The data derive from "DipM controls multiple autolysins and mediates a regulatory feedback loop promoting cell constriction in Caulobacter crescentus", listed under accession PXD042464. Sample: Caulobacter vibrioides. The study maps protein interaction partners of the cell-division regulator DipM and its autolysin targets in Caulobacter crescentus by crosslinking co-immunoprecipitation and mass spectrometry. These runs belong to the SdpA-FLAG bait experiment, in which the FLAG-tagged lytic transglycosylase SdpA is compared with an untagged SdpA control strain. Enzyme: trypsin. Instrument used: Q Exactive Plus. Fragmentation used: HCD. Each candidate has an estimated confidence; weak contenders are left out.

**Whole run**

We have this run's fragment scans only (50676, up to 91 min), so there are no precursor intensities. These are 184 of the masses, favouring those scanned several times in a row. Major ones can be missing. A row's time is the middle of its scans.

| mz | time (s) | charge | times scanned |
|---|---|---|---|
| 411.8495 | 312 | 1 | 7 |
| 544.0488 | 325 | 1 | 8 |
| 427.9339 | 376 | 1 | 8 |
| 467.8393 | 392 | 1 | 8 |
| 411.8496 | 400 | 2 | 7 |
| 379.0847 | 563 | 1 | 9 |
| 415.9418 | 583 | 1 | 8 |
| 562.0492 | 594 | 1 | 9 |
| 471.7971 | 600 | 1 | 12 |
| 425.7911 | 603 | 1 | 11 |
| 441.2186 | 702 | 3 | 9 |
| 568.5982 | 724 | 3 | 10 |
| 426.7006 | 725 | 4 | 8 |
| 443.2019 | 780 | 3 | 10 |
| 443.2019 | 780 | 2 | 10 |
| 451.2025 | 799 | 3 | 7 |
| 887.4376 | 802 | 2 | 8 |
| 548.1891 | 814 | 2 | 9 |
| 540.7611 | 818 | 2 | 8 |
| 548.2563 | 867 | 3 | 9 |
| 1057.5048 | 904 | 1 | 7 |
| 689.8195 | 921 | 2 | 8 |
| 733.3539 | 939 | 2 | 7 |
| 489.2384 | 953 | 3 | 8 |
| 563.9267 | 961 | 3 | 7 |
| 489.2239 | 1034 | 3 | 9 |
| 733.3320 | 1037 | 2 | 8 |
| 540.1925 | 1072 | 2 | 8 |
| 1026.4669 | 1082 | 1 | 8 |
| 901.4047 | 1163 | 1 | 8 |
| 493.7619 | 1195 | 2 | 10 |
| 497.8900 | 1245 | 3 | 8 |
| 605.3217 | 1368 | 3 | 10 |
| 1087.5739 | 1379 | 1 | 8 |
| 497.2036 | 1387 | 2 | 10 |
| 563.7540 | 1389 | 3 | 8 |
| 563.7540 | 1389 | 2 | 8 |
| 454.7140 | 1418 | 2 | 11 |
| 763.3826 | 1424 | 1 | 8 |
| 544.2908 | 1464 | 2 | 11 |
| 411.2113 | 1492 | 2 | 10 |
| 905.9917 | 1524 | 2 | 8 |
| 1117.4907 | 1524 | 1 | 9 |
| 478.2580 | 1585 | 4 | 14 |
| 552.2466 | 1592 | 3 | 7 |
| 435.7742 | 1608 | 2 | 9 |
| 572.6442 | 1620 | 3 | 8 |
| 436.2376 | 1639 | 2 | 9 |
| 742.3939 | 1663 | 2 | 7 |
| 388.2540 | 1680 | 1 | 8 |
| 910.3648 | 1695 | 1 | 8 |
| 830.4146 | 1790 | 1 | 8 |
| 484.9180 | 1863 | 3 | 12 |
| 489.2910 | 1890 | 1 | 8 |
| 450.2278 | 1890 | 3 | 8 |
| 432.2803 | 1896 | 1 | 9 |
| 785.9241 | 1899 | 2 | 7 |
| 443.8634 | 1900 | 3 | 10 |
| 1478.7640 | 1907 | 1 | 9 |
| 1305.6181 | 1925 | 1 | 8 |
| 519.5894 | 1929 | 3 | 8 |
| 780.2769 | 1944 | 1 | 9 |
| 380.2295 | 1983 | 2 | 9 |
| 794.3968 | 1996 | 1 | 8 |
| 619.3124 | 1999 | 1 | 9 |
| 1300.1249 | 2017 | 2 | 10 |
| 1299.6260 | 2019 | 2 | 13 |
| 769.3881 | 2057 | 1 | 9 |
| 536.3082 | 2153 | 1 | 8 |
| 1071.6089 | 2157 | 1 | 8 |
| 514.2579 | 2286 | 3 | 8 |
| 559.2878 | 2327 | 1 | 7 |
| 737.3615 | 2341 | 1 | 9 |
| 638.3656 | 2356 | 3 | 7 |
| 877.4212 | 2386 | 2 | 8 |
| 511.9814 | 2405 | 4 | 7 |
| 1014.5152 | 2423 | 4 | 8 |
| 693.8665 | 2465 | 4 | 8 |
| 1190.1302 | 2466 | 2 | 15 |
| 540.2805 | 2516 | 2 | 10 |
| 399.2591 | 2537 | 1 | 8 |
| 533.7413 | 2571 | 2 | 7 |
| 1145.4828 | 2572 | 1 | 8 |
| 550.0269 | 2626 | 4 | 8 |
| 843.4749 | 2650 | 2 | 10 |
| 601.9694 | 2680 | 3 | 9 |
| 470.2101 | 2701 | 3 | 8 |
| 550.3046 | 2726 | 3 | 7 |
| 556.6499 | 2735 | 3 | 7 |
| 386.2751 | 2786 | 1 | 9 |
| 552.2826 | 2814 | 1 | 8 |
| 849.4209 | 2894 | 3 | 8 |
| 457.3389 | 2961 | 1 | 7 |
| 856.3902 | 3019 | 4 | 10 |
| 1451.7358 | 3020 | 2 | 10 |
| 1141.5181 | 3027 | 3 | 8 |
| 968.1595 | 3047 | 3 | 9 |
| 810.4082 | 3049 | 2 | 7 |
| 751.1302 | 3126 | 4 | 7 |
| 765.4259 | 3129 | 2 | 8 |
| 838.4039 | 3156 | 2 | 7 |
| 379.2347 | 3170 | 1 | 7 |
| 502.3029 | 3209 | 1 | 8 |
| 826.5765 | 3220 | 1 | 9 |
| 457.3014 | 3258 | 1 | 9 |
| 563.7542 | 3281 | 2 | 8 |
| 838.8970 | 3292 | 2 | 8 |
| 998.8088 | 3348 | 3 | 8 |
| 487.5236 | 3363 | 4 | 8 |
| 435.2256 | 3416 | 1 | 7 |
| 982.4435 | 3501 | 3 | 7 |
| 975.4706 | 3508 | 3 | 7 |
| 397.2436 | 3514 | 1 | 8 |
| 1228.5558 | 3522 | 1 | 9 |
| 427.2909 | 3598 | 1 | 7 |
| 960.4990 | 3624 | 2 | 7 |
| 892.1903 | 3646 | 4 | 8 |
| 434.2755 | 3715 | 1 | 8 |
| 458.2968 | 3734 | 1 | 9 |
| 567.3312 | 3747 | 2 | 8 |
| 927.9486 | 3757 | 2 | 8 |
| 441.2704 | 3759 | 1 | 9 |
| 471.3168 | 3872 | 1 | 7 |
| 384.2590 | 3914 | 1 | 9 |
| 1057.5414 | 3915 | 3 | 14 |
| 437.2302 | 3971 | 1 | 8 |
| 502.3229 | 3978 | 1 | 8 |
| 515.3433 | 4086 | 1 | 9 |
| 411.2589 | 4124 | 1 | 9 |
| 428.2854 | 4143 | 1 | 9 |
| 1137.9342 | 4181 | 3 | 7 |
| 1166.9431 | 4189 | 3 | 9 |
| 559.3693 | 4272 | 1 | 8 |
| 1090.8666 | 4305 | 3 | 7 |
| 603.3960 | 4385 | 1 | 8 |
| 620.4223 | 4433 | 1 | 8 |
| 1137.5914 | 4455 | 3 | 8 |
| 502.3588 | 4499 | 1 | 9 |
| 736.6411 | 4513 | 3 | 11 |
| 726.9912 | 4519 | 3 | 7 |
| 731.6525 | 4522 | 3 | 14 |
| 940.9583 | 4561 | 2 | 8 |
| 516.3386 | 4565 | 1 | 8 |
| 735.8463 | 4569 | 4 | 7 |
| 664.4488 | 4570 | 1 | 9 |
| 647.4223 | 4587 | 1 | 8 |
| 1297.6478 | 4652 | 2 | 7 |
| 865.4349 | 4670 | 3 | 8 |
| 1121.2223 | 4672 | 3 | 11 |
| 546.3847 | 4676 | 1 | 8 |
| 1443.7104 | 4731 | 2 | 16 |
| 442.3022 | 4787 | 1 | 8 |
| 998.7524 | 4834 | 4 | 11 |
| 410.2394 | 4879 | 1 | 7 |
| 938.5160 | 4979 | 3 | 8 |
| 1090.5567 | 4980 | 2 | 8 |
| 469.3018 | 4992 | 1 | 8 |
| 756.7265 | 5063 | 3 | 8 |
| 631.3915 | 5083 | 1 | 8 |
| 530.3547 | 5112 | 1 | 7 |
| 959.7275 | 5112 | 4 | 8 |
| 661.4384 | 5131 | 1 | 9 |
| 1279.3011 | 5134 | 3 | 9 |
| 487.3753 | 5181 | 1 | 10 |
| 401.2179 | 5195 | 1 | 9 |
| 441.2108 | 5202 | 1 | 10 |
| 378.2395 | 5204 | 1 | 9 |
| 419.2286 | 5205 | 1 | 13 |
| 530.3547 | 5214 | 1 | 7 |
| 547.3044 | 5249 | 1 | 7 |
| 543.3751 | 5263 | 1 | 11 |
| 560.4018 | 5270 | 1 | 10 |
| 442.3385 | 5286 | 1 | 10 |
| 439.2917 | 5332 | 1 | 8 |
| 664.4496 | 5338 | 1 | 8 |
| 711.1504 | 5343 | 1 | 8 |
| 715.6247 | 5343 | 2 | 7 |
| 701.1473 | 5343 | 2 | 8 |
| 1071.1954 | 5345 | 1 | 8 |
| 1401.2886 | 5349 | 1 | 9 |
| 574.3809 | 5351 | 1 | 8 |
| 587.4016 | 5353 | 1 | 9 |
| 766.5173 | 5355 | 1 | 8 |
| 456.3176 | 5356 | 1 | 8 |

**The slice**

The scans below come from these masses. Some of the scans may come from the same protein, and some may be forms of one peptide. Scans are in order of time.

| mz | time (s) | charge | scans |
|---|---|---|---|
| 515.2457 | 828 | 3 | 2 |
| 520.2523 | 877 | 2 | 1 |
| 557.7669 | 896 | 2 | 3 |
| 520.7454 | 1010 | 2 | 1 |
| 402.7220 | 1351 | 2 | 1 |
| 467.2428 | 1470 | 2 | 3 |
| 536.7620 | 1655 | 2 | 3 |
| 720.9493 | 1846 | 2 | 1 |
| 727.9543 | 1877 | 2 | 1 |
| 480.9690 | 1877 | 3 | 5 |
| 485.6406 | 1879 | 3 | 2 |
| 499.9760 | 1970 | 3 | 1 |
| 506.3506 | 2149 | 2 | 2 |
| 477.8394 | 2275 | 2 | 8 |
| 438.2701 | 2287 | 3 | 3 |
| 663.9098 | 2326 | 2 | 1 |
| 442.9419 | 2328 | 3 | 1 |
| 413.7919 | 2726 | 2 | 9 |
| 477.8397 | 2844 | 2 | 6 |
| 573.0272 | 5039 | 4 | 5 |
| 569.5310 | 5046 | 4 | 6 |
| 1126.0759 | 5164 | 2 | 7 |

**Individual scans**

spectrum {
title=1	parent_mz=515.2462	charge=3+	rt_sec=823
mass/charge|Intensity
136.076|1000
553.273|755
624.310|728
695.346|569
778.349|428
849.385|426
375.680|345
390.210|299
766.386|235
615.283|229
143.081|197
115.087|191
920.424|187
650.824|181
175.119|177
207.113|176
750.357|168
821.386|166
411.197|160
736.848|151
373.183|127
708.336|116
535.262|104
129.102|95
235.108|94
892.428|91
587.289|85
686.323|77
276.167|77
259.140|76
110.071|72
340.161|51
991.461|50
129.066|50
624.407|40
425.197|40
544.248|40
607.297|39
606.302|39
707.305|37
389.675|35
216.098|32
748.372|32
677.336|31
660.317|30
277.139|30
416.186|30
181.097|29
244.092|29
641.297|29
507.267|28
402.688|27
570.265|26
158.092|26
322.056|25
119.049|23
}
Assigned peaks: internal AA-28 (115.087); b2 (129.066); imm(Y) (136.076); internal AA (143.081); y1-17 (158.092); y1 (175.119); a3 (216.098); b5-18^2 (235.108); b3 (244.092); y2-17 (259.140); y2 (276.167); y4^2 (277.139); y3-17 (373.183); b8^2 (389.675); y3 (390.210); b9-18^2 (416.186); b9^2 (425.197); y4-18 (535.262); b6 (544.248); y4 (553.273); a7 (587.289); y5-18 (606.302); b7 (615.283); y5 (624.310); y12^2 (650.824); y6-18 (677.336); y6 (695.346); y13^2 (708.336); y14^2 (736.848); y7-18 (748.372); a8 (750.357); y7 (766.386); b8 (778.349); a9 (821.386); b9 (849.385); a10 (892.428); b10 (920.424); b11 (991.461)
Sequence: AGDSRGAYAAAYNTR (secure)
From: Soluble lytic murein transglycosylase SdpA (sdpA, A0A0H3C7P1)

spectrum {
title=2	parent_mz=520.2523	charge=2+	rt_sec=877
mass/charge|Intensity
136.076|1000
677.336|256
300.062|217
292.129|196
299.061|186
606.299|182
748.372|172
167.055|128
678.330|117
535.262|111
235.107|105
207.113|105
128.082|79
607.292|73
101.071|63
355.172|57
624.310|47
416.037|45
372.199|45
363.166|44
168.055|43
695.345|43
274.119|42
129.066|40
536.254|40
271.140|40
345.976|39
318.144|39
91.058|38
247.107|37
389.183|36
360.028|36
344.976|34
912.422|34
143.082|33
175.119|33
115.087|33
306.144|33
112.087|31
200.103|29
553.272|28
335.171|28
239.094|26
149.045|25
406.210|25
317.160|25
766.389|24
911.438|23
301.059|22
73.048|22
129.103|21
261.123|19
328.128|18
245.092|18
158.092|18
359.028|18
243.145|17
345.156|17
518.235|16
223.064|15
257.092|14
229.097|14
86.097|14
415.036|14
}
Assigned peaks: no ion series assigned
Sequence: no confident match

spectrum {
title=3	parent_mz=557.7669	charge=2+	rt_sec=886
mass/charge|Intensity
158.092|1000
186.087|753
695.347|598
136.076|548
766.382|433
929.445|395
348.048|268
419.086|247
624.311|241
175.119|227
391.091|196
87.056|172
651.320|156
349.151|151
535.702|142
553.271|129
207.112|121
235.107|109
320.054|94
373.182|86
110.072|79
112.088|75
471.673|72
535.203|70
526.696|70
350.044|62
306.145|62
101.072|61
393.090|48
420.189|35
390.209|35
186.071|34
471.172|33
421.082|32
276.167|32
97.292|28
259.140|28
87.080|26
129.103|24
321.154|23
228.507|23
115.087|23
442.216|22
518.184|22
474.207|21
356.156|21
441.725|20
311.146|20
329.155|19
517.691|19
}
Relative to scan 1, the neutral mass is about 429.20 Da lighter. Recurring here: scan 1's y1, y2, y3, y4, y5, y6 and y7. Shifted by that mass: that scan's b7 to 186.087 (b2 here), b8 to 349.151 (b3 here), b9 to 420.189 (b4 here).
Assigned peaks: a1 (87.056); imm(R-17) (112.088); imm(Y) (136.076); a2 (158.092); y1 (175.119); b2 (186.087); internal AY-28 (207.112); internal AY (235.107); y2-17 (259.140); y2 (276.167); internal AYA (306.145); a3 (321.154); b3 (349.151); y3-17 (373.182); y3 (390.209); b4 (420.189); y4 (553.271); y5 (624.311); y6 (695.347); y7 (766.382); y8 (929.445)
Sequence: (cam)-GAYAAAYNTR (favoured)
From: Soluble lytic murein transglycosylase SdpA (sdpA, A0A0H3C7P1), if the peptide is right

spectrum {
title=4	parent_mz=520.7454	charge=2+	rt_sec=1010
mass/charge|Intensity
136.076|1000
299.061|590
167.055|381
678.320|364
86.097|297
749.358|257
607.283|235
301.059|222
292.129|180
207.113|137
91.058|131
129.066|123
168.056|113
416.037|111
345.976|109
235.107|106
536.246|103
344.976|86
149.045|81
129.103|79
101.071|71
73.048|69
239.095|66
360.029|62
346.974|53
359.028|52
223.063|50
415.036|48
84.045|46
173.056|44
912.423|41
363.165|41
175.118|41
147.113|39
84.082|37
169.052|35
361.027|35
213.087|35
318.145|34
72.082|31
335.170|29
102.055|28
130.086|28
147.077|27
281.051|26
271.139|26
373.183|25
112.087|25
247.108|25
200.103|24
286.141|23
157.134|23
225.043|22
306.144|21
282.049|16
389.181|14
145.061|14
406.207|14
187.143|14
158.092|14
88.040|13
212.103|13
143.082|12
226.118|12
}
Assigned peaks: a2 (101.071); imm(R-17) (112.087); b2 (129.066); imm(Y) (136.076); internal AA (143.082); y1-17 (158.092); y1 (175.118); internal AY-28 (207.113); internal AY (235.107); b3 (292.129); internal AYA (306.144); a4 (335.170); b4 (363.165); y3 (373.183); y4 (536.246); y5 (607.283); y6 (678.320); y7 (749.358); y8 (912.423)
Sequence: GAYAAAYN(-nh3)TR (favoured)
From: Soluble lytic murein transglycosylase SdpA (sdpA, A0A0H3C7P1), if the peptide is right

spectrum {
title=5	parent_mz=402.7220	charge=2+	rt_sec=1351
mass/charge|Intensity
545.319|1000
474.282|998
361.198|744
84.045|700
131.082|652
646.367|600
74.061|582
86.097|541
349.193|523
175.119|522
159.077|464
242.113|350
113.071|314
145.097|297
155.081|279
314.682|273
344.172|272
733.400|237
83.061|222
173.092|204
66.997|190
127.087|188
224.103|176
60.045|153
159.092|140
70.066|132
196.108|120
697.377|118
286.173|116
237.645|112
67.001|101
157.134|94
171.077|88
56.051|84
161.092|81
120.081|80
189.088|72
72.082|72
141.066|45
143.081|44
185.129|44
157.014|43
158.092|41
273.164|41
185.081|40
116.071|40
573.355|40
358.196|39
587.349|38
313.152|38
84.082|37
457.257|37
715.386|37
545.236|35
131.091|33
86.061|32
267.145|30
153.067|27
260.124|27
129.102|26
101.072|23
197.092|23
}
Assigned peaks: imm(S) (60.045); imm(T) (74.061); imm(L/I) (86.097); a2 (131.082); b2-18 (141.066); internal TA-28 (145.097); internal TA-18 (155.081); internal AI-28 (157.134); y1-17 (158.092); b2 (159.077); imm(W) (159.092); internal ST-28 (161.092); internal ST-18 (171.077); internal TA (173.092); y1 (175.119); internal AI (185.129); internal ST (189.088); b3-18 (242.113); b3 (260.124); y4^2 (273.164); internal TAI (286.173); b4-18 (313.152); y5-18^2 (314.682); y2-17 (344.172); y6-18^2 (358.196); y2 (361.198); y3-17 (457.257); y3 (474.282); y4 (545.319); y5 (646.367); y6-18 (715.386); y6 (733.400)
Sequence: ASTAIWR (secure)
From: Soluble lytic murein transglycosylase SdpA (sdpA, A0A0H3C7P1)

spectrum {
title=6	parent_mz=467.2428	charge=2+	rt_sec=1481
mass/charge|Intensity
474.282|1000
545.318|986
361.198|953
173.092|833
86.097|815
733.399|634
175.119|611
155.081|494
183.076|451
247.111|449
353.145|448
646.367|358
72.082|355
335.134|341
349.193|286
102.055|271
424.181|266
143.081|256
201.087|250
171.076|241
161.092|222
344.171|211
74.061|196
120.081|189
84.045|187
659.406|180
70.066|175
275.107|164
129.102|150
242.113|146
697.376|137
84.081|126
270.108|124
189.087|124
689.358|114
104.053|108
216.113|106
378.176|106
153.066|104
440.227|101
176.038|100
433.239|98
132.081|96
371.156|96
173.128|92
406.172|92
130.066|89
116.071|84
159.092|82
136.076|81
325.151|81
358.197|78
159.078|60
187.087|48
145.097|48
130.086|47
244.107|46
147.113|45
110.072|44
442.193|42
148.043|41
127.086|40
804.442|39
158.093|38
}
Relative to scan 5, this peptide measures about 129.04 Da heavier. Recurring here: that scan's y1, y2, y3, y4, y5 and y6.
Assigned peaks: imm(T) (74.061); imm(E-18) (84.045); imm(L/I) (86.097); a1 (102.055); y1-17 (158.093); internal AS (159.078); imm(W) (159.092); internal ST-28 (161.092); internal ST-18 (171.076); a2 (173.092); y1 (175.119); b2-18 (183.076); internal ST (189.087); b2 (201.087); b3-18 (270.108); y2-17 (344.171); y6-18^2 (358.197); y2 (361.198); b4-18 (371.156); b5-18 (442.193); y3 (474.282); y4 (545.318); y5 (646.367); y6 (733.399); y7 (804.442)
Sequence: EASTAIWR (secure)
From: Soluble lytic murein transglycosylase SdpA (sdpA, A0A0H3C7P1)

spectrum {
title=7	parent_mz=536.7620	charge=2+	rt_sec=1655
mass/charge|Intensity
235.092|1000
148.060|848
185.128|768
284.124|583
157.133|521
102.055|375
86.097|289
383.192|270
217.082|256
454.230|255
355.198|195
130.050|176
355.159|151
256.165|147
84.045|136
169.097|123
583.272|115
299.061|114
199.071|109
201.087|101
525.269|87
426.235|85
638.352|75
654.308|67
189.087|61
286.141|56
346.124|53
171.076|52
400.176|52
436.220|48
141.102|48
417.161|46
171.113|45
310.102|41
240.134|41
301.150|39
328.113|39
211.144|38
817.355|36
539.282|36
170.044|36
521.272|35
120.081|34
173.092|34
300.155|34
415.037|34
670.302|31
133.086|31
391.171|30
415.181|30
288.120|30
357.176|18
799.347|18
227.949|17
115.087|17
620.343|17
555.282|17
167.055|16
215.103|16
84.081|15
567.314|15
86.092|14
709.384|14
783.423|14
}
Assigned peaks: imm(E-18) (84.045); imm(L/I) (86.097); imm(E) (102.055); y1-18 (130.050); internal AP-28 (141.102); y1 (148.060); a2 (157.133); internal AP (169.097); internal VA (171.113); internal AE-28 (173.092); b2 (185.128); internal AE (201.087); internal DV (215.103); y2-18 (217.082); y2 (235.092); internal APA (240.134); b3 (256.165); internal PAD (284.124); internal ADV (286.141); internal AES (288.120); internal VAE (300.155); y3-18 (346.124); internal APAD (355.159); internal ADVA (357.176); internal PADV (383.192); internal DVAE (415.181); y4-18 (417.161); internal PADVA (454.230); b6-18 (521.272); b6 (539.282); internal PADVAE (583.272); b7-18 (620.343); b7 (638.352); b8 (709.384); y8-18 (799.347); y8 (817.355)
Sequence: ALAPADVAESE (secure)
From: Soluble lytic murein transglycosylase SdpA (sdpA, A0A0H3C7P1)

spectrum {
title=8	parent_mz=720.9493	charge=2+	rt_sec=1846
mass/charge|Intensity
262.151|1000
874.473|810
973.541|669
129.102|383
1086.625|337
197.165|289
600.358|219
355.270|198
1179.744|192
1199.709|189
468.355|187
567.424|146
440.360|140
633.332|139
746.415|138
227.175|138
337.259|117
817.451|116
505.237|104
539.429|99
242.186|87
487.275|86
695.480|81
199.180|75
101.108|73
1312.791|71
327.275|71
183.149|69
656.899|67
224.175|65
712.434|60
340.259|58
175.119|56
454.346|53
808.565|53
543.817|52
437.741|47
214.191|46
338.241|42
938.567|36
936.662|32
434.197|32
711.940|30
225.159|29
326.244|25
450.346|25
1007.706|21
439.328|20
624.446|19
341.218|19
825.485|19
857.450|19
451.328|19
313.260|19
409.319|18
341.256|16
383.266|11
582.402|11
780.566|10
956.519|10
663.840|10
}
Assigned peaks: a1 (101.108); y1 (175.119); internal LL-28 (199.180); a2 (214.191); b2-18 (224.175); b2-17 (225.159); internal LL (227.175); b2 (242.186); y2 (262.151); internal LIV (326.244); a3 (327.275); b3-18 (337.259); b3-17 (338.241); internal LLI (340.259); internal IVGA (341.218); b3 (355.270); internal LIVG (383.266); y4 (434.197); y9^2 (437.741); internal LLIV (439.328); a4 (440.360); b4-18 (450.346); b4-17 (451.328); b4 (468.355); y10^2 (487.275); y5 (505.237); a5 (539.429); y11^2 (543.817); b5 (567.424); y12^2 (600.358); b6 (624.446); y6 (633.332); y13^2 (656.899); b7 (695.480); precursor-18^2 (711.940); precursor-17^2 (712.434); y7 (746.415); a8 (780.566); b8 (808.565); y8 (817.451); y9-17 (857.450); y9 (874.473); b9 (936.662); y10-17 (956.519); y10 (973.541); b10 (1007.706); y11 (1086.625); b12 (1179.744); y12 (1199.709); y13 (1312.791)
Sequence: KLLIVGALKAGDSR (secure)
From: Soluble lytic murein transglycosylase SdpA (sdpA, A0A0H3C7P1)

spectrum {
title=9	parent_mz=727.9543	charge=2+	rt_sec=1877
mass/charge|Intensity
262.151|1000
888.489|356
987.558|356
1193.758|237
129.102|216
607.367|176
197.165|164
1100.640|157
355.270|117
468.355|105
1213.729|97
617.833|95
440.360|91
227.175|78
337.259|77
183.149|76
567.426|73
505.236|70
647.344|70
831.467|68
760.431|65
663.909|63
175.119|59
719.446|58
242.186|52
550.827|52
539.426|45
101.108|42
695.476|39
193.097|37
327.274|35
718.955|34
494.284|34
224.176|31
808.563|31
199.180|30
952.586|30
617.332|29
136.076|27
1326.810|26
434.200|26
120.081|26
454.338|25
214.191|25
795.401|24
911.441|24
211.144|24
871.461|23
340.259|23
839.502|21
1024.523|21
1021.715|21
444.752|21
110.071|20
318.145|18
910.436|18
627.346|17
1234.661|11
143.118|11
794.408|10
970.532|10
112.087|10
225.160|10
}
Relative to scan 8, this peptide measures about 14.01 Da heavier. Recurring here: scan 8's b4, b5, b7, b8, y1, y2, y4 and y5. Moved by the same mass: that scan's b10 to 1021.715, b12 to 1193.758, y6 to 647.344, y7 to 760.431, y8 to 831.467.
Assigned peaks: a1 (101.108); imm(R-17) (112.087); y1 (175.119); internal LL-28 (199.180); a2 (214.191); b2-18 (224.176); b2-17 (225.160); internal LL (227.175); b2 (242.186); y2 (262.151); a3 (327.274); b3-18 (337.259); internal LLI (340.259); b3 (355.270); y4 (434.200); a4 (440.360); y9^2 (444.752); b4 (468.355); y10^2 (494.284); y5 (505.236); a5 (539.426); y11^2 (550.827); b5 (567.426); y12^2 (607.367); y6 (647.344); y13^2 (663.909); b7 (695.476); precursor-18^2 (718.955); precursor-17^2 (719.446); y7 (760.431); b8 (808.563); y8 (831.467); y9-17 (871.461); y9 (888.489); y10-17 (970.532); y10 (987.558); b10 (1021.715); y11 (1100.640); b12 (1193.758); y12 (1213.729); y13 (1326.810)
Sequence: KLLIVGALK(me)AGDSR (probable)
From: Soluble lytic murein transglycosylase SdpA (sdpA, A0A0H3C7P1)

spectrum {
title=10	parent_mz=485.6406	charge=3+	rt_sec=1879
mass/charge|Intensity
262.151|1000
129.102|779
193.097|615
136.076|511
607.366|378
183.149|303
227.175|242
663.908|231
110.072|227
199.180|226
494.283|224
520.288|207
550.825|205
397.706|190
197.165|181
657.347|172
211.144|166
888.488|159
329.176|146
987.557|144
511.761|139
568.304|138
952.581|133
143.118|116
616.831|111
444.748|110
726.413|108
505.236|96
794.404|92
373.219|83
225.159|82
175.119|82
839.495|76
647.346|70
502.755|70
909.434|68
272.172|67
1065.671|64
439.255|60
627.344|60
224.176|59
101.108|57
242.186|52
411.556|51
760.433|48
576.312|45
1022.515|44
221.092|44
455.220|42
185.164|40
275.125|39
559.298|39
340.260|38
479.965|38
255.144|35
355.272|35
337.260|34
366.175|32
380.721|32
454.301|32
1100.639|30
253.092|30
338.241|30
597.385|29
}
The same neutral mass as scan 9, in a different charge state and at about the same time. The peaks in common include that scan's y9, y9^2, y10, y10^2, y11, y11^2, y12^2 and y13^2.
Assigned peaks: a1 (101.108); y1 (175.119); b2-18 (224.176); b2-17 (225.159); b2 (242.186); y2 (262.151); b3-18 (337.260); b3-17 (338.241); internal LLI (340.260); b3 (355.272); y7^2 (380.721); y9^2 (444.748); precursor-17^3 (479.965); y10^2 (494.283); y5 (505.236); y11^2 (550.825); b12^2 (597.385); y12^2 (607.366); y6 (647.346); y13^2 (663.908); y7 (760.433); y9 (888.488); y10 (987.557); y11 (1100.639)
Sequence: KLLIVGALK(me)AGDSR (probable)
From: Soluble lytic murein transglycosylase SdpA (sdpA, A0A0H3C7P1)

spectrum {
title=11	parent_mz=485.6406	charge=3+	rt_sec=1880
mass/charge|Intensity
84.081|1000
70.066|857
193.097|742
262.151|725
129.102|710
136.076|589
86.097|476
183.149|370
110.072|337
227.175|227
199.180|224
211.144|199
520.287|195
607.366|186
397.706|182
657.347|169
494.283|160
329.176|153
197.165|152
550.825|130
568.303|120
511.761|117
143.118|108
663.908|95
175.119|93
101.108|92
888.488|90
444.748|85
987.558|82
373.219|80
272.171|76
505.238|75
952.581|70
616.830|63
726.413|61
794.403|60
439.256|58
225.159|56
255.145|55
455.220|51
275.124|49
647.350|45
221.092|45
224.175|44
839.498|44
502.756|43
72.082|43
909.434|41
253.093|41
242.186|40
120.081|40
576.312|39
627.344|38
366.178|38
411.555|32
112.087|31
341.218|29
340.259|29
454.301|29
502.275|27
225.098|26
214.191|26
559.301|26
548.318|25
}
Same precursor as scan 10 and at about the same time. Shared peaks include that scan's y6, y9, y9^2, y10, y10^2, y11^2, y12^2 and y13^2.
Assigned peaks: imm(V) (72.082); imm(K-17) (84.081); imm(L/I) (86.097); a1 (101.108); imm(R-17) (112.087); y1 (175.119); a2 (214.191); b2-18 (224.175); b2-17 (225.159); b2 (242.186); y2 (262.151); internal LLI (340.259); internal IVGA (341.218); y9^2 (444.748); y10^2 (494.283); y5 (505.238); y11^2 (550.825); y12^2 (607.366); y6 (647.350); y13^2 (663.908); y9 (888.488); y10 (987.558)
Sequence: KLLIVGALK(me)AGDSR (probable)
From: Soluble lytic murein transglycosylase SdpA (sdpA, A0A0H3C7P1)

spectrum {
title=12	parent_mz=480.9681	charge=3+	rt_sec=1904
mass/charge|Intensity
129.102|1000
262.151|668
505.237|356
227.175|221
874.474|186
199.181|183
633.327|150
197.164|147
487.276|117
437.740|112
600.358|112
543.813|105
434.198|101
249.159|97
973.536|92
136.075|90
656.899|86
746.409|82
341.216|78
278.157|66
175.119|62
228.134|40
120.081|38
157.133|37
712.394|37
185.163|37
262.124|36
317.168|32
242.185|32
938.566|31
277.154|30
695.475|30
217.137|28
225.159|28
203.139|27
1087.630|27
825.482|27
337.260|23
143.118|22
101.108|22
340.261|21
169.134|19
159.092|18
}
Same neutral mass as scan 8, at another charge. Shared peaks include scan 8's y7, y9, y9^2, y10, y10^2, y11^2, y12^2 and y13^2.
Assigned peaks: a1 (101.108); b3-18^2 (169.134); y1 (175.119); internal LL-28 (199.181); b2-17 (225.159); internal LL (227.175); internal VGA (228.134); b2 (242.185); y2 (262.151); y6^2 (317.168); b3-18 (337.260); internal LLI (340.261); internal IVGA (341.216); y4 (434.198); y9^2 (437.740); y10^2 (487.276); y5 (505.237); y11^2 (543.813); y12^2 (600.358); y6 (633.327); y13^2 (656.899); b7 (695.475); y7 (746.409); y9 (874.474); y10 (973.536)
Sequence: KLLIVGALKAGDSR (secure)
From: Soluble lytic murein transglycosylase SdpA (sdpA, A0A0H3C7P1)

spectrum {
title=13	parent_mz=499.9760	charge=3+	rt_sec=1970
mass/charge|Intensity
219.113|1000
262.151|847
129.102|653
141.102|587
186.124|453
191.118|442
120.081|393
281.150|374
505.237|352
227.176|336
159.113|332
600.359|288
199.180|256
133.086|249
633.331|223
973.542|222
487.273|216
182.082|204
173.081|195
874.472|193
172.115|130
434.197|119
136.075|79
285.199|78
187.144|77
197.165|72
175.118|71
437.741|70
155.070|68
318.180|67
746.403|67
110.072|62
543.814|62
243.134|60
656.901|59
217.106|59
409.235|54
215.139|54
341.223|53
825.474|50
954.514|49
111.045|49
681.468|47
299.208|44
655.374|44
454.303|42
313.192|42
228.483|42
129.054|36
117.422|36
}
Compared with scan 8, the neutral mass is about 57.02 Da heavier. The peaks in common include that scan's y6, y9, y9^2, y10, y10^2, y11^2, y12^2 and y13^2. Shifted by that mass: scan 8's b2 to 299.208, b6 to 681.468.
Assigned peaks: b2-18^2 (141.102); y1 (175.118); b1 (186.124); internal LL-28 (199.180); internal LL (227.176); y2 (262.151); b2 (299.208); y8^2 (409.235); y4 (434.197); y9^2 (437.741); y10^2 (487.273); y5 (505.237); y11^2 (543.814); y12^2 (600.359); y6 (633.331); y13^2 (656.901); b6 (681.468); y9 (874.472); y10 (973.542)
Sequence: (cam)-KLLIVGALKAGDSR (favoured); else K(cam)LLIVGALKAGDSR (outside chance)
The fragments leave the site open.
From: Soluble lytic murein transglycosylase SdpA (sdpA, A0A0H3C7P1)

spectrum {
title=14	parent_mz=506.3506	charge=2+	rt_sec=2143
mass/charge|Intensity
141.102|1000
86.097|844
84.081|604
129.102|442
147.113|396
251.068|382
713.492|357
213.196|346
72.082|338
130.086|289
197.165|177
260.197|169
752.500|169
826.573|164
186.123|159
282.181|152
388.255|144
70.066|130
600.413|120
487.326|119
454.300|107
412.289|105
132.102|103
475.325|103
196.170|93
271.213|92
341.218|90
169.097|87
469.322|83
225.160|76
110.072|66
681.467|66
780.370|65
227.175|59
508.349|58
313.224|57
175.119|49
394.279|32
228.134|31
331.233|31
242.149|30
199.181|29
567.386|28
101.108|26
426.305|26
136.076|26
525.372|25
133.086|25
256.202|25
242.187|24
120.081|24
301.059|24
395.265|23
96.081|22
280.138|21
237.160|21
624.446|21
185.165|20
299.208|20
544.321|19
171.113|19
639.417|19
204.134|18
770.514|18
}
Assigned peaks: imm(V) (72.082); imm(K-17) (84.081); imm(L/I) (86.097); imm(K) (101.108); y1-18 (129.102); y1-17 (130.086); y1 (147.113); b1 (186.123); internal LL-28 (199.181); internal LL (227.175); internal VGA (228.134); internal GAL (242.149); y2-18 (242.187); y2 (260.197); a2 (271.213); b2-17 (282.181); b2 (299.208); y3-18 (313.224); y3 (331.233); internal IVGA (341.218); y4 (388.255); b3-18 (394.279); b3-17 (395.265); b3 (412.289); y5 (487.326); b4-17 (508.349); b4 (525.372); y6 (600.413); b5 (624.446); b6 (681.467); y7 (713.492); b7 (752.500); y8 (826.573)
Sequence: (cam)-KLLIVGALK (favoured); else K(cam)LLIVGALK (outside chance)
The fragments leave the site open.
From: Soluble lytic murein transglycosylase SdpA (sdpA, A0A0H3C7P1)

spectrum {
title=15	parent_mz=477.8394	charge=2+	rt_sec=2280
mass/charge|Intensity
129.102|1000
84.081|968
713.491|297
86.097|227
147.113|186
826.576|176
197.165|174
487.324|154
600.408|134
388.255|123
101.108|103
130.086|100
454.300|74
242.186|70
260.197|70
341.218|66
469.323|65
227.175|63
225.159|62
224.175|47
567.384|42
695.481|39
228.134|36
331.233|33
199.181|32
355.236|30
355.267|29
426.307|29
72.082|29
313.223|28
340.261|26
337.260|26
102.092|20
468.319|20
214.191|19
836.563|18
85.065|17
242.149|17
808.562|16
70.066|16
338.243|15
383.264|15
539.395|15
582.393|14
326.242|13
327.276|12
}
Against scan 12, this peptide measures about 486.22 Da lighter. The peaks in common include that scan's b2 and b7. Shifted by that mass: that scan's y6 to 147.113 (y1 here), y7 to 260.197 (y2 here), y9 to 388.255 (y4 here), y10 to 487.324 (y5 here).
Assigned peaks: imm(V) (72.082); imm(K-17) (84.081); imm(L/I) (86.097); a1 (101.108); y1-18 (129.102); y1-17 (130.086); y1 (147.113); internal LL-28 (199.181); a2 (214.191); b2-18 (224.175); b2-17 (225.159); internal LL (227.175); internal VGA (228.134); internal GAL (242.149); b2 (242.186); y2 (260.197); y3-18 (313.223); internal LIV (326.242); a3 (327.276); y3 (331.233); b3-18 (337.260); b3-17 (338.243); internal LLI (340.261); internal IVGA (341.218); b3 (355.267); internal LIVG (383.264); y4 (388.255); precursor-17^2 (469.323); y5 (487.324); y6 (600.408); b7 (695.481); y7 (713.491); b8 (808.562); y8 (826.576)
Sequence: KLLIVGALK (secure)
From: Soluble lytic murein transglycosylase SdpA (sdpA, A0A0H3C7P1)

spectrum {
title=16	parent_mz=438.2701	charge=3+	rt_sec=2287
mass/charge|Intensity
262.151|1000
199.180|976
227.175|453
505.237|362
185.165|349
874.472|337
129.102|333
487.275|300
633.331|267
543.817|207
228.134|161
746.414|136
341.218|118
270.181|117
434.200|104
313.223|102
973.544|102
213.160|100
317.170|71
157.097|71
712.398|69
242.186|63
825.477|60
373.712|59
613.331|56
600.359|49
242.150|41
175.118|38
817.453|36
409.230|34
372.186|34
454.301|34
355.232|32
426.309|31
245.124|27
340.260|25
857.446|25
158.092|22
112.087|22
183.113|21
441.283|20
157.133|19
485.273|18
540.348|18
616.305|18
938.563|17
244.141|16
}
Relative to scan 12, this peptide measures about 128.09 Da lighter. Shared peaks include that scan's y6, y6^2, y7, y9, y10, y10^2, y11^2 and y12^2.
Assigned peaks: imm(R-17) (112.087); internal VG-28 (129.102); internal VG (157.097); y1-17 (158.092); y1 (175.118); internal IV-28 (185.165); a2 (199.180); internal IV (213.160); b2 (227.175); internal VGA (228.134); internal GAL (242.150); internal LK (242.186); y2-18 (244.141); y2-17 (245.124); y2 (262.151); internal IVG (270.181); internal ALK (313.223); y6^2 (317.170); b3 (340.260); internal IVGA (341.218); internal KAGD (372.186); y7^2 (373.712); y8^2 (409.230); y4 (434.200); y10^2 (487.275); y5 (505.237); y11^2 (543.817); y12^2 (600.359); y6-17 (616.305); y6 (633.331); y7 (746.414); y8 (817.453); y9-17 (857.446); y9 (874.472); y10 (973.544)
Sequence: LLIVGALKAGDSR (secure)
From: Soluble lytic murein transglycosylase SdpA (sdpA, A0A0H3C7P1)

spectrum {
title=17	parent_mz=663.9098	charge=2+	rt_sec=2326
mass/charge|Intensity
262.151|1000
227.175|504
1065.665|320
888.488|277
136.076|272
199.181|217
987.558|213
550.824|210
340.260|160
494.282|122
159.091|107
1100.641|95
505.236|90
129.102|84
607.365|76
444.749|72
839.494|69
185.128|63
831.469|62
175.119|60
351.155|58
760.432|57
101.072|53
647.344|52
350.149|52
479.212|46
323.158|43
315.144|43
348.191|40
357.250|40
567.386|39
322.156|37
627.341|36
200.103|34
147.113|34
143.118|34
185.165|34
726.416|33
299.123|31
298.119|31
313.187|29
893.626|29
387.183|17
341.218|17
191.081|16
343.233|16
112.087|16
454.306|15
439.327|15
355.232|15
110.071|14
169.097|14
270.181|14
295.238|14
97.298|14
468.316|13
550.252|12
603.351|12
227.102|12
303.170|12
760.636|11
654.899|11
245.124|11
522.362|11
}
Against scan 16, this peptide measures about 14.02 Da heavier. The peaks in common include scan 16's b2, b3, y1, y2 and y5. Shifted by that mass: that scan's y6 to 647.344, y7 to 760.432, y8 to 831.469, y9 to 888.488, y10 to 987.558.
Assigned peaks: imm(R-17) (112.087); y1 (175.119); internal AL (185.128); a2 (199.181); b2 (227.175); y2-17 (245.124); y2 (262.151); internal IVG (270.181); b3 (340.260); internal IVGA (341.218); b4 (439.327); y9^2 (444.749); y10^2 (494.282); y5 (505.236); y11^2 (550.824); b6 (567.386); y12^2 (607.365); y6 (647.344); precursor-18^2 (654.899); y7 (760.432); y8 (831.469); y9 (888.488); b9 (893.626); y10 (987.558); b11 (1065.665); y11 (1100.641)
Sequence: LLIVGALK(me)AGDSR (probable)
From: Soluble lytic murein transglycosylase SdpA (sdpA, A0A0H3C7P1)

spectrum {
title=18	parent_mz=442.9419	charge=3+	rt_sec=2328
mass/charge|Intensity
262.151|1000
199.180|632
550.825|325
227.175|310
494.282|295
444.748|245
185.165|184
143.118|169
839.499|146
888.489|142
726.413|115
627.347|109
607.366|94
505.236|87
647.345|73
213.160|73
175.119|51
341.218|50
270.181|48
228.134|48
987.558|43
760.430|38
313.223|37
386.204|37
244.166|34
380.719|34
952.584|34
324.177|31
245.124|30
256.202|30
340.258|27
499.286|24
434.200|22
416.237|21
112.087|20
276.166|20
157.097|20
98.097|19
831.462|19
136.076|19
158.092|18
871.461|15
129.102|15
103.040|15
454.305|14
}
Same neutral mass as scan 17, in a different charge state and at about the same time. Shared peaks include scan 17's y7, y8, y9, y9^2, y10, y10^2, y11^2 and y12^2.
Assigned peaks: imm(R-17) (112.087); internal VG-28 (129.102); internal VG (157.097); y1-17 (158.092); y1 (175.119); internal IV-28 (185.165); a2 (199.180); internal IV (213.160); b2 (227.175); internal VGA (228.134); y2-17 (245.124); internal LK(me) (256.202); y2 (262.151); internal IVG (270.181); y6^2 (324.177); b3 (340.258); internal IVGA (341.218); y7^2 (380.719); internal K(me)AGD (386.204); y8^2 (416.237); y4 (434.200); y9^2 (444.748); y10^2 (494.282); y5 (505.236); y11^2 (550.825); y12^2 (607.366); y6 (647.345); y7 (760.430); y8 (831.462); y9-17 (871.461); y9 (888.489); y10 (987.558)
Sequence: LLIVGALK(me)AGDSR (probable)
From: Soluble lytic murein transglycosylase SdpA (sdpA, A0A0H3C7P1)

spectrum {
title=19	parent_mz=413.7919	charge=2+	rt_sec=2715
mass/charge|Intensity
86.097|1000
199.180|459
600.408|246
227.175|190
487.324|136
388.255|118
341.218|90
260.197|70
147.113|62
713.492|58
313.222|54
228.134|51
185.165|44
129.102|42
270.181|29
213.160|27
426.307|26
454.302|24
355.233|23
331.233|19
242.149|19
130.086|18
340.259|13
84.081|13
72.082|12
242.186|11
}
Compared with scan 15, the neutral mass is about 128.10 Da lighter. The peaks in common include that scan's y1, y2, y3, y4, y5, y6 and y7. Moved by the same mass: scan 15's b3 to 227.175 (b2 here).
Assigned peaks: imm(V) (72.082); imm(K-17) (84.081); imm(L/I) (86.097); y1-18 (129.102); y1-17 (130.086); y1 (147.113); internal IV-28 (185.165); a2 (199.180); internal IV (213.160); b2 (227.175); internal VGA (228.134); internal GAL (242.149); y2-18 (242.186); y2 (260.197); internal IVG (270.181); y3-18 (313.222); y3 (331.233); b3 (340.259); internal IVGA (341.218); y4 (388.255); y5 (487.324); y6 (600.408); y7 (713.492)
Sequence: LLIVGALK (secure)
From: Soluble lytic murein transglycosylase SdpA (sdpA, A0A0H3C7P1)

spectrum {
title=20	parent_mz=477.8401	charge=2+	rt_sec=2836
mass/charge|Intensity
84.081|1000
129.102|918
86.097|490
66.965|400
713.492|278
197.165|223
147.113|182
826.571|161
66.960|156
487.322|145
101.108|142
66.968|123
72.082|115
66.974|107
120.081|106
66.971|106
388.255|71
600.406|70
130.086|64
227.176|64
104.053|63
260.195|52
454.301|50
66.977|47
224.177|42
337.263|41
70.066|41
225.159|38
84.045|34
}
The same precursor as scan 15, but 9 min later. The peaks in common include that scan's y1, y2, y4, y5, y6, y7 and y8.
Assigned peaks: imm(V) (72.082); imm(K-17) (84.081); imm(L/I) (86.097); a1 (101.108); y1-18 (129.102); y1-17 (130.086); y1 (147.113); b2-18 (224.177); b2-17 (225.159); y2 (260.195); b3-18 (337.263); y4 (388.255); y5 (487.322); y6 (600.406); y7 (713.492); y8 (826.571)
Sequence: KLLIVGALK (secure)
From: Soluble lytic murein transglycosylase SdpA (sdpA, A0A0H3C7P1)

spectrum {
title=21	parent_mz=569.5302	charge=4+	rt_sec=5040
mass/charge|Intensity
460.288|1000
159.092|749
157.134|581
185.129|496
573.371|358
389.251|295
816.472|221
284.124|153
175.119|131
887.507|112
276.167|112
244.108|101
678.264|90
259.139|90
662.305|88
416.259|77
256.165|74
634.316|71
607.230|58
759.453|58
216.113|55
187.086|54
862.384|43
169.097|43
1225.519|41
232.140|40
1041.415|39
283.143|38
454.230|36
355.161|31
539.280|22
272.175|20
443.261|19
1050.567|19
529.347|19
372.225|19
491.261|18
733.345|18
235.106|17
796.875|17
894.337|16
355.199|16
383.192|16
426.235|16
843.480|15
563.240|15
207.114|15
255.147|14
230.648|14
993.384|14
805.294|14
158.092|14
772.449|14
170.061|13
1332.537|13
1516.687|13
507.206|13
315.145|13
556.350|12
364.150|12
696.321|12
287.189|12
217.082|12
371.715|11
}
Assigned peaks: a2 (157.134); y1-17 (158.092); imm(W) (159.092); internal AP (169.097); y1 (175.119); b2 (185.129); internal YA-28 (207.114); internal GW-28 (216.113); internal ES (217.082); y4^2 (230.648); internal YA (235.106); internal GW (244.108); b3 (256.165); y2-17 (259.139); y2 (276.167); y5^2 (287.189); internal AGW (315.145); internal SEF (364.150); y6-17^2 (371.715); y3-17 (372.225); y3 (389.251); y4-17 (443.261); y4 (460.288); y5-17 (556.350); b6 (563.240); y5 (573.371); internal PAD(al)VAE (607.230); a7 (634.316); b7 (662.305); b8 (733.345); y6 (759.453); y7 (816.472); b9 (862.384); y8 (887.507); y9 (1050.567); b12 (1225.519)
Sequence: ALAPADVAESEFYAGWIALTR, carrying an aluminium ion in place of three protons (+23.958 Da) at an undetermined site (probable)
From: Soluble lytic murein transglycosylase SdpA (sdpA, A0A0H3C7P1)

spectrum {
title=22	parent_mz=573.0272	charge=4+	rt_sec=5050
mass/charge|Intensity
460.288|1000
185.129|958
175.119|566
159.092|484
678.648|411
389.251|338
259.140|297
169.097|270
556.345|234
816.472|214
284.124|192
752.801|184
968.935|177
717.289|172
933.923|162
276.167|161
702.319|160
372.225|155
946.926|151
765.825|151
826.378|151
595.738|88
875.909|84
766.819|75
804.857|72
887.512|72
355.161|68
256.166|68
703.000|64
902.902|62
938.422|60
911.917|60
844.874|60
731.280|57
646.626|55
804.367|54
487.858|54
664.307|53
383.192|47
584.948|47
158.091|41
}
Against scan 21, this peptide measures about 13.99 Da heavier. Shared peaks include that scan's b2, b3, y1, y2, y3, y4, y7 and y8.
Assigned peaks: y1-17 (158.091); imm(W) (159.092); internal AP (169.097); y1 (175.119); b2 (185.129); b3 (256.166); y2-17 (259.140); y2 (276.167); internal PAD (284.124); internal APAD (355.161); y3-17 (372.225); internal PADV (383.192); y3 (389.251); y4 (460.288); y5-17 (556.345); y7 (816.472); y14^2 (826.378); y15^2 (875.909); y8 (887.512); y17^2 (968.935)
Sequence: ALAPADVAESEFYAGWIALTR, carrying a calcium ion in place of two protons (+37.947 Da) at an undetermined site (probable)
From: Soluble lytic murein transglycosylase SdpA (sdpA, A0A0H3C7P1)

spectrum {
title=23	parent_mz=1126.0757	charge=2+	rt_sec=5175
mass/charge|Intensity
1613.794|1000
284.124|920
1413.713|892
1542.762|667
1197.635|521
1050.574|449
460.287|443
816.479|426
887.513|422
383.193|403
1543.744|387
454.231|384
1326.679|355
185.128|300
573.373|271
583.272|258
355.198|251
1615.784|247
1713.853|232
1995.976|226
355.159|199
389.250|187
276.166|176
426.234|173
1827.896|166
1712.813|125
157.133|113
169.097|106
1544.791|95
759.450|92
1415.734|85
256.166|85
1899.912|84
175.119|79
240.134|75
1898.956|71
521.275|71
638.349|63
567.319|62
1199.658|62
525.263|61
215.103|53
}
Against scan 21, this peptide measures about 23.95 Da lighter. The peaks in common include scan 21's y2, y3, y4, y5, y6, y7, y8 and y9. Moved by the same mass: that scan's b7 to 638.349.
Assigned peaks: a2 (157.133); internal AP (169.097); y1 (175.119); b2 (185.128); internal DV (215.103); internal APA (240.134); b3 (256.166); y2 (276.166); internal PAD (284.124); internal APAD (355.159); internal PADV (383.193); y3 (389.250); internal PADVA (454.231); y4 (460.287); b6-18 (521.275); y5 (573.373); internal PADVAE (583.272); b7 (638.349); y6 (759.450); y7 (816.479); y8 (887.513); y9 (1050.574); y10 (1197.635); y11 (1326.679); y12 (1413.713); y13 (1542.762); y14 (1613.794); y16 (1827.896); y18 (1995.976)
Sequence: ALAPADVAESEFYAGWIALTR (secure)
From: Soluble lytic murein transglycosylase SdpA (sdpA, A0A0H3C7P1)

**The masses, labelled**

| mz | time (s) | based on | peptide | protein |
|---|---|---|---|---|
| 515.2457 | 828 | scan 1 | AGDSRGAYAAAYNTR | sdpA |
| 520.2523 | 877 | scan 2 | unlabelled | - |
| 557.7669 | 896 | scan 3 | (cam)-GAYAAAYNTR (uncertain) | sdpA, if the peptide is right |
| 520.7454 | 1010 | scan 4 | GAYAAAYN(-nh3)TR (uncertain) | sdpA, if the peptide is right |
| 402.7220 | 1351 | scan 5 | ASTAIWR | sdpA |
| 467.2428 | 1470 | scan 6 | EASTAIWR | sdpA |
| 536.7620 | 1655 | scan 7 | ALAPADVAESE | sdpA |
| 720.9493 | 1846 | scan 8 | KLLIVGALKAGDSR | sdpA |
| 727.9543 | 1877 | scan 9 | KLLIVGALK(me)AGDSR | sdpA |
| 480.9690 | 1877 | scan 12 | KLLIVGALKAGDSR | sdpA |
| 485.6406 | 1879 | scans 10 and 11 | KLLIVGALK(me)AGDSR | sdpA |
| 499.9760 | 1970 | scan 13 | (cam)-KLLIVGALKAGDSR (site uncertain) | sdpA |
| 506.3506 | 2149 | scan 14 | (cam)-KLLIVGALK (site uncertain) | sdpA |
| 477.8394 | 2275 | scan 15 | KLLIVGALK | sdpA |
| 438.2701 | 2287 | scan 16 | LLIVGALKAGDSR | sdpA |
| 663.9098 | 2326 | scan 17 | LLIVGALK(me)AGDSR | sdpA |
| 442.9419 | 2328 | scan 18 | LLIVGALK(me)AGDSR | sdpA |
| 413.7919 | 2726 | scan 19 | LLIVGALK | sdpA |
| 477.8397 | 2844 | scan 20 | KLLIVGALK | sdpA |
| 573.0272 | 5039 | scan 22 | ALAPADVAESEFYAGWIALTR with a calcium ion in place of two protons (+37.947 Da) (unlocalised) | sdpA |
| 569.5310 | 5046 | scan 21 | ALAPADVAESEFYAGWIALTR with an aluminium ion in place of three protons (+23.958 Da) (unlocalised) | sdpA |
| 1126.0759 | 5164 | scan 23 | ALAPADVAESEFYAGWIALTR | sdpA |

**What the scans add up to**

- Scans 1, 5, 6, 7, 8, 9, 10, 11, 12, 13, 14, 15, 16, 17, 18, 19, 20, 21, 22 and 23: 9 peptides of Soluble lytic murein transglycosylase SdpA (sdpA, A0A0H3C7P1). These scans cover residues 298-305 and 308-352 of its 699 residues. Scans 3 and 4 may belong here too.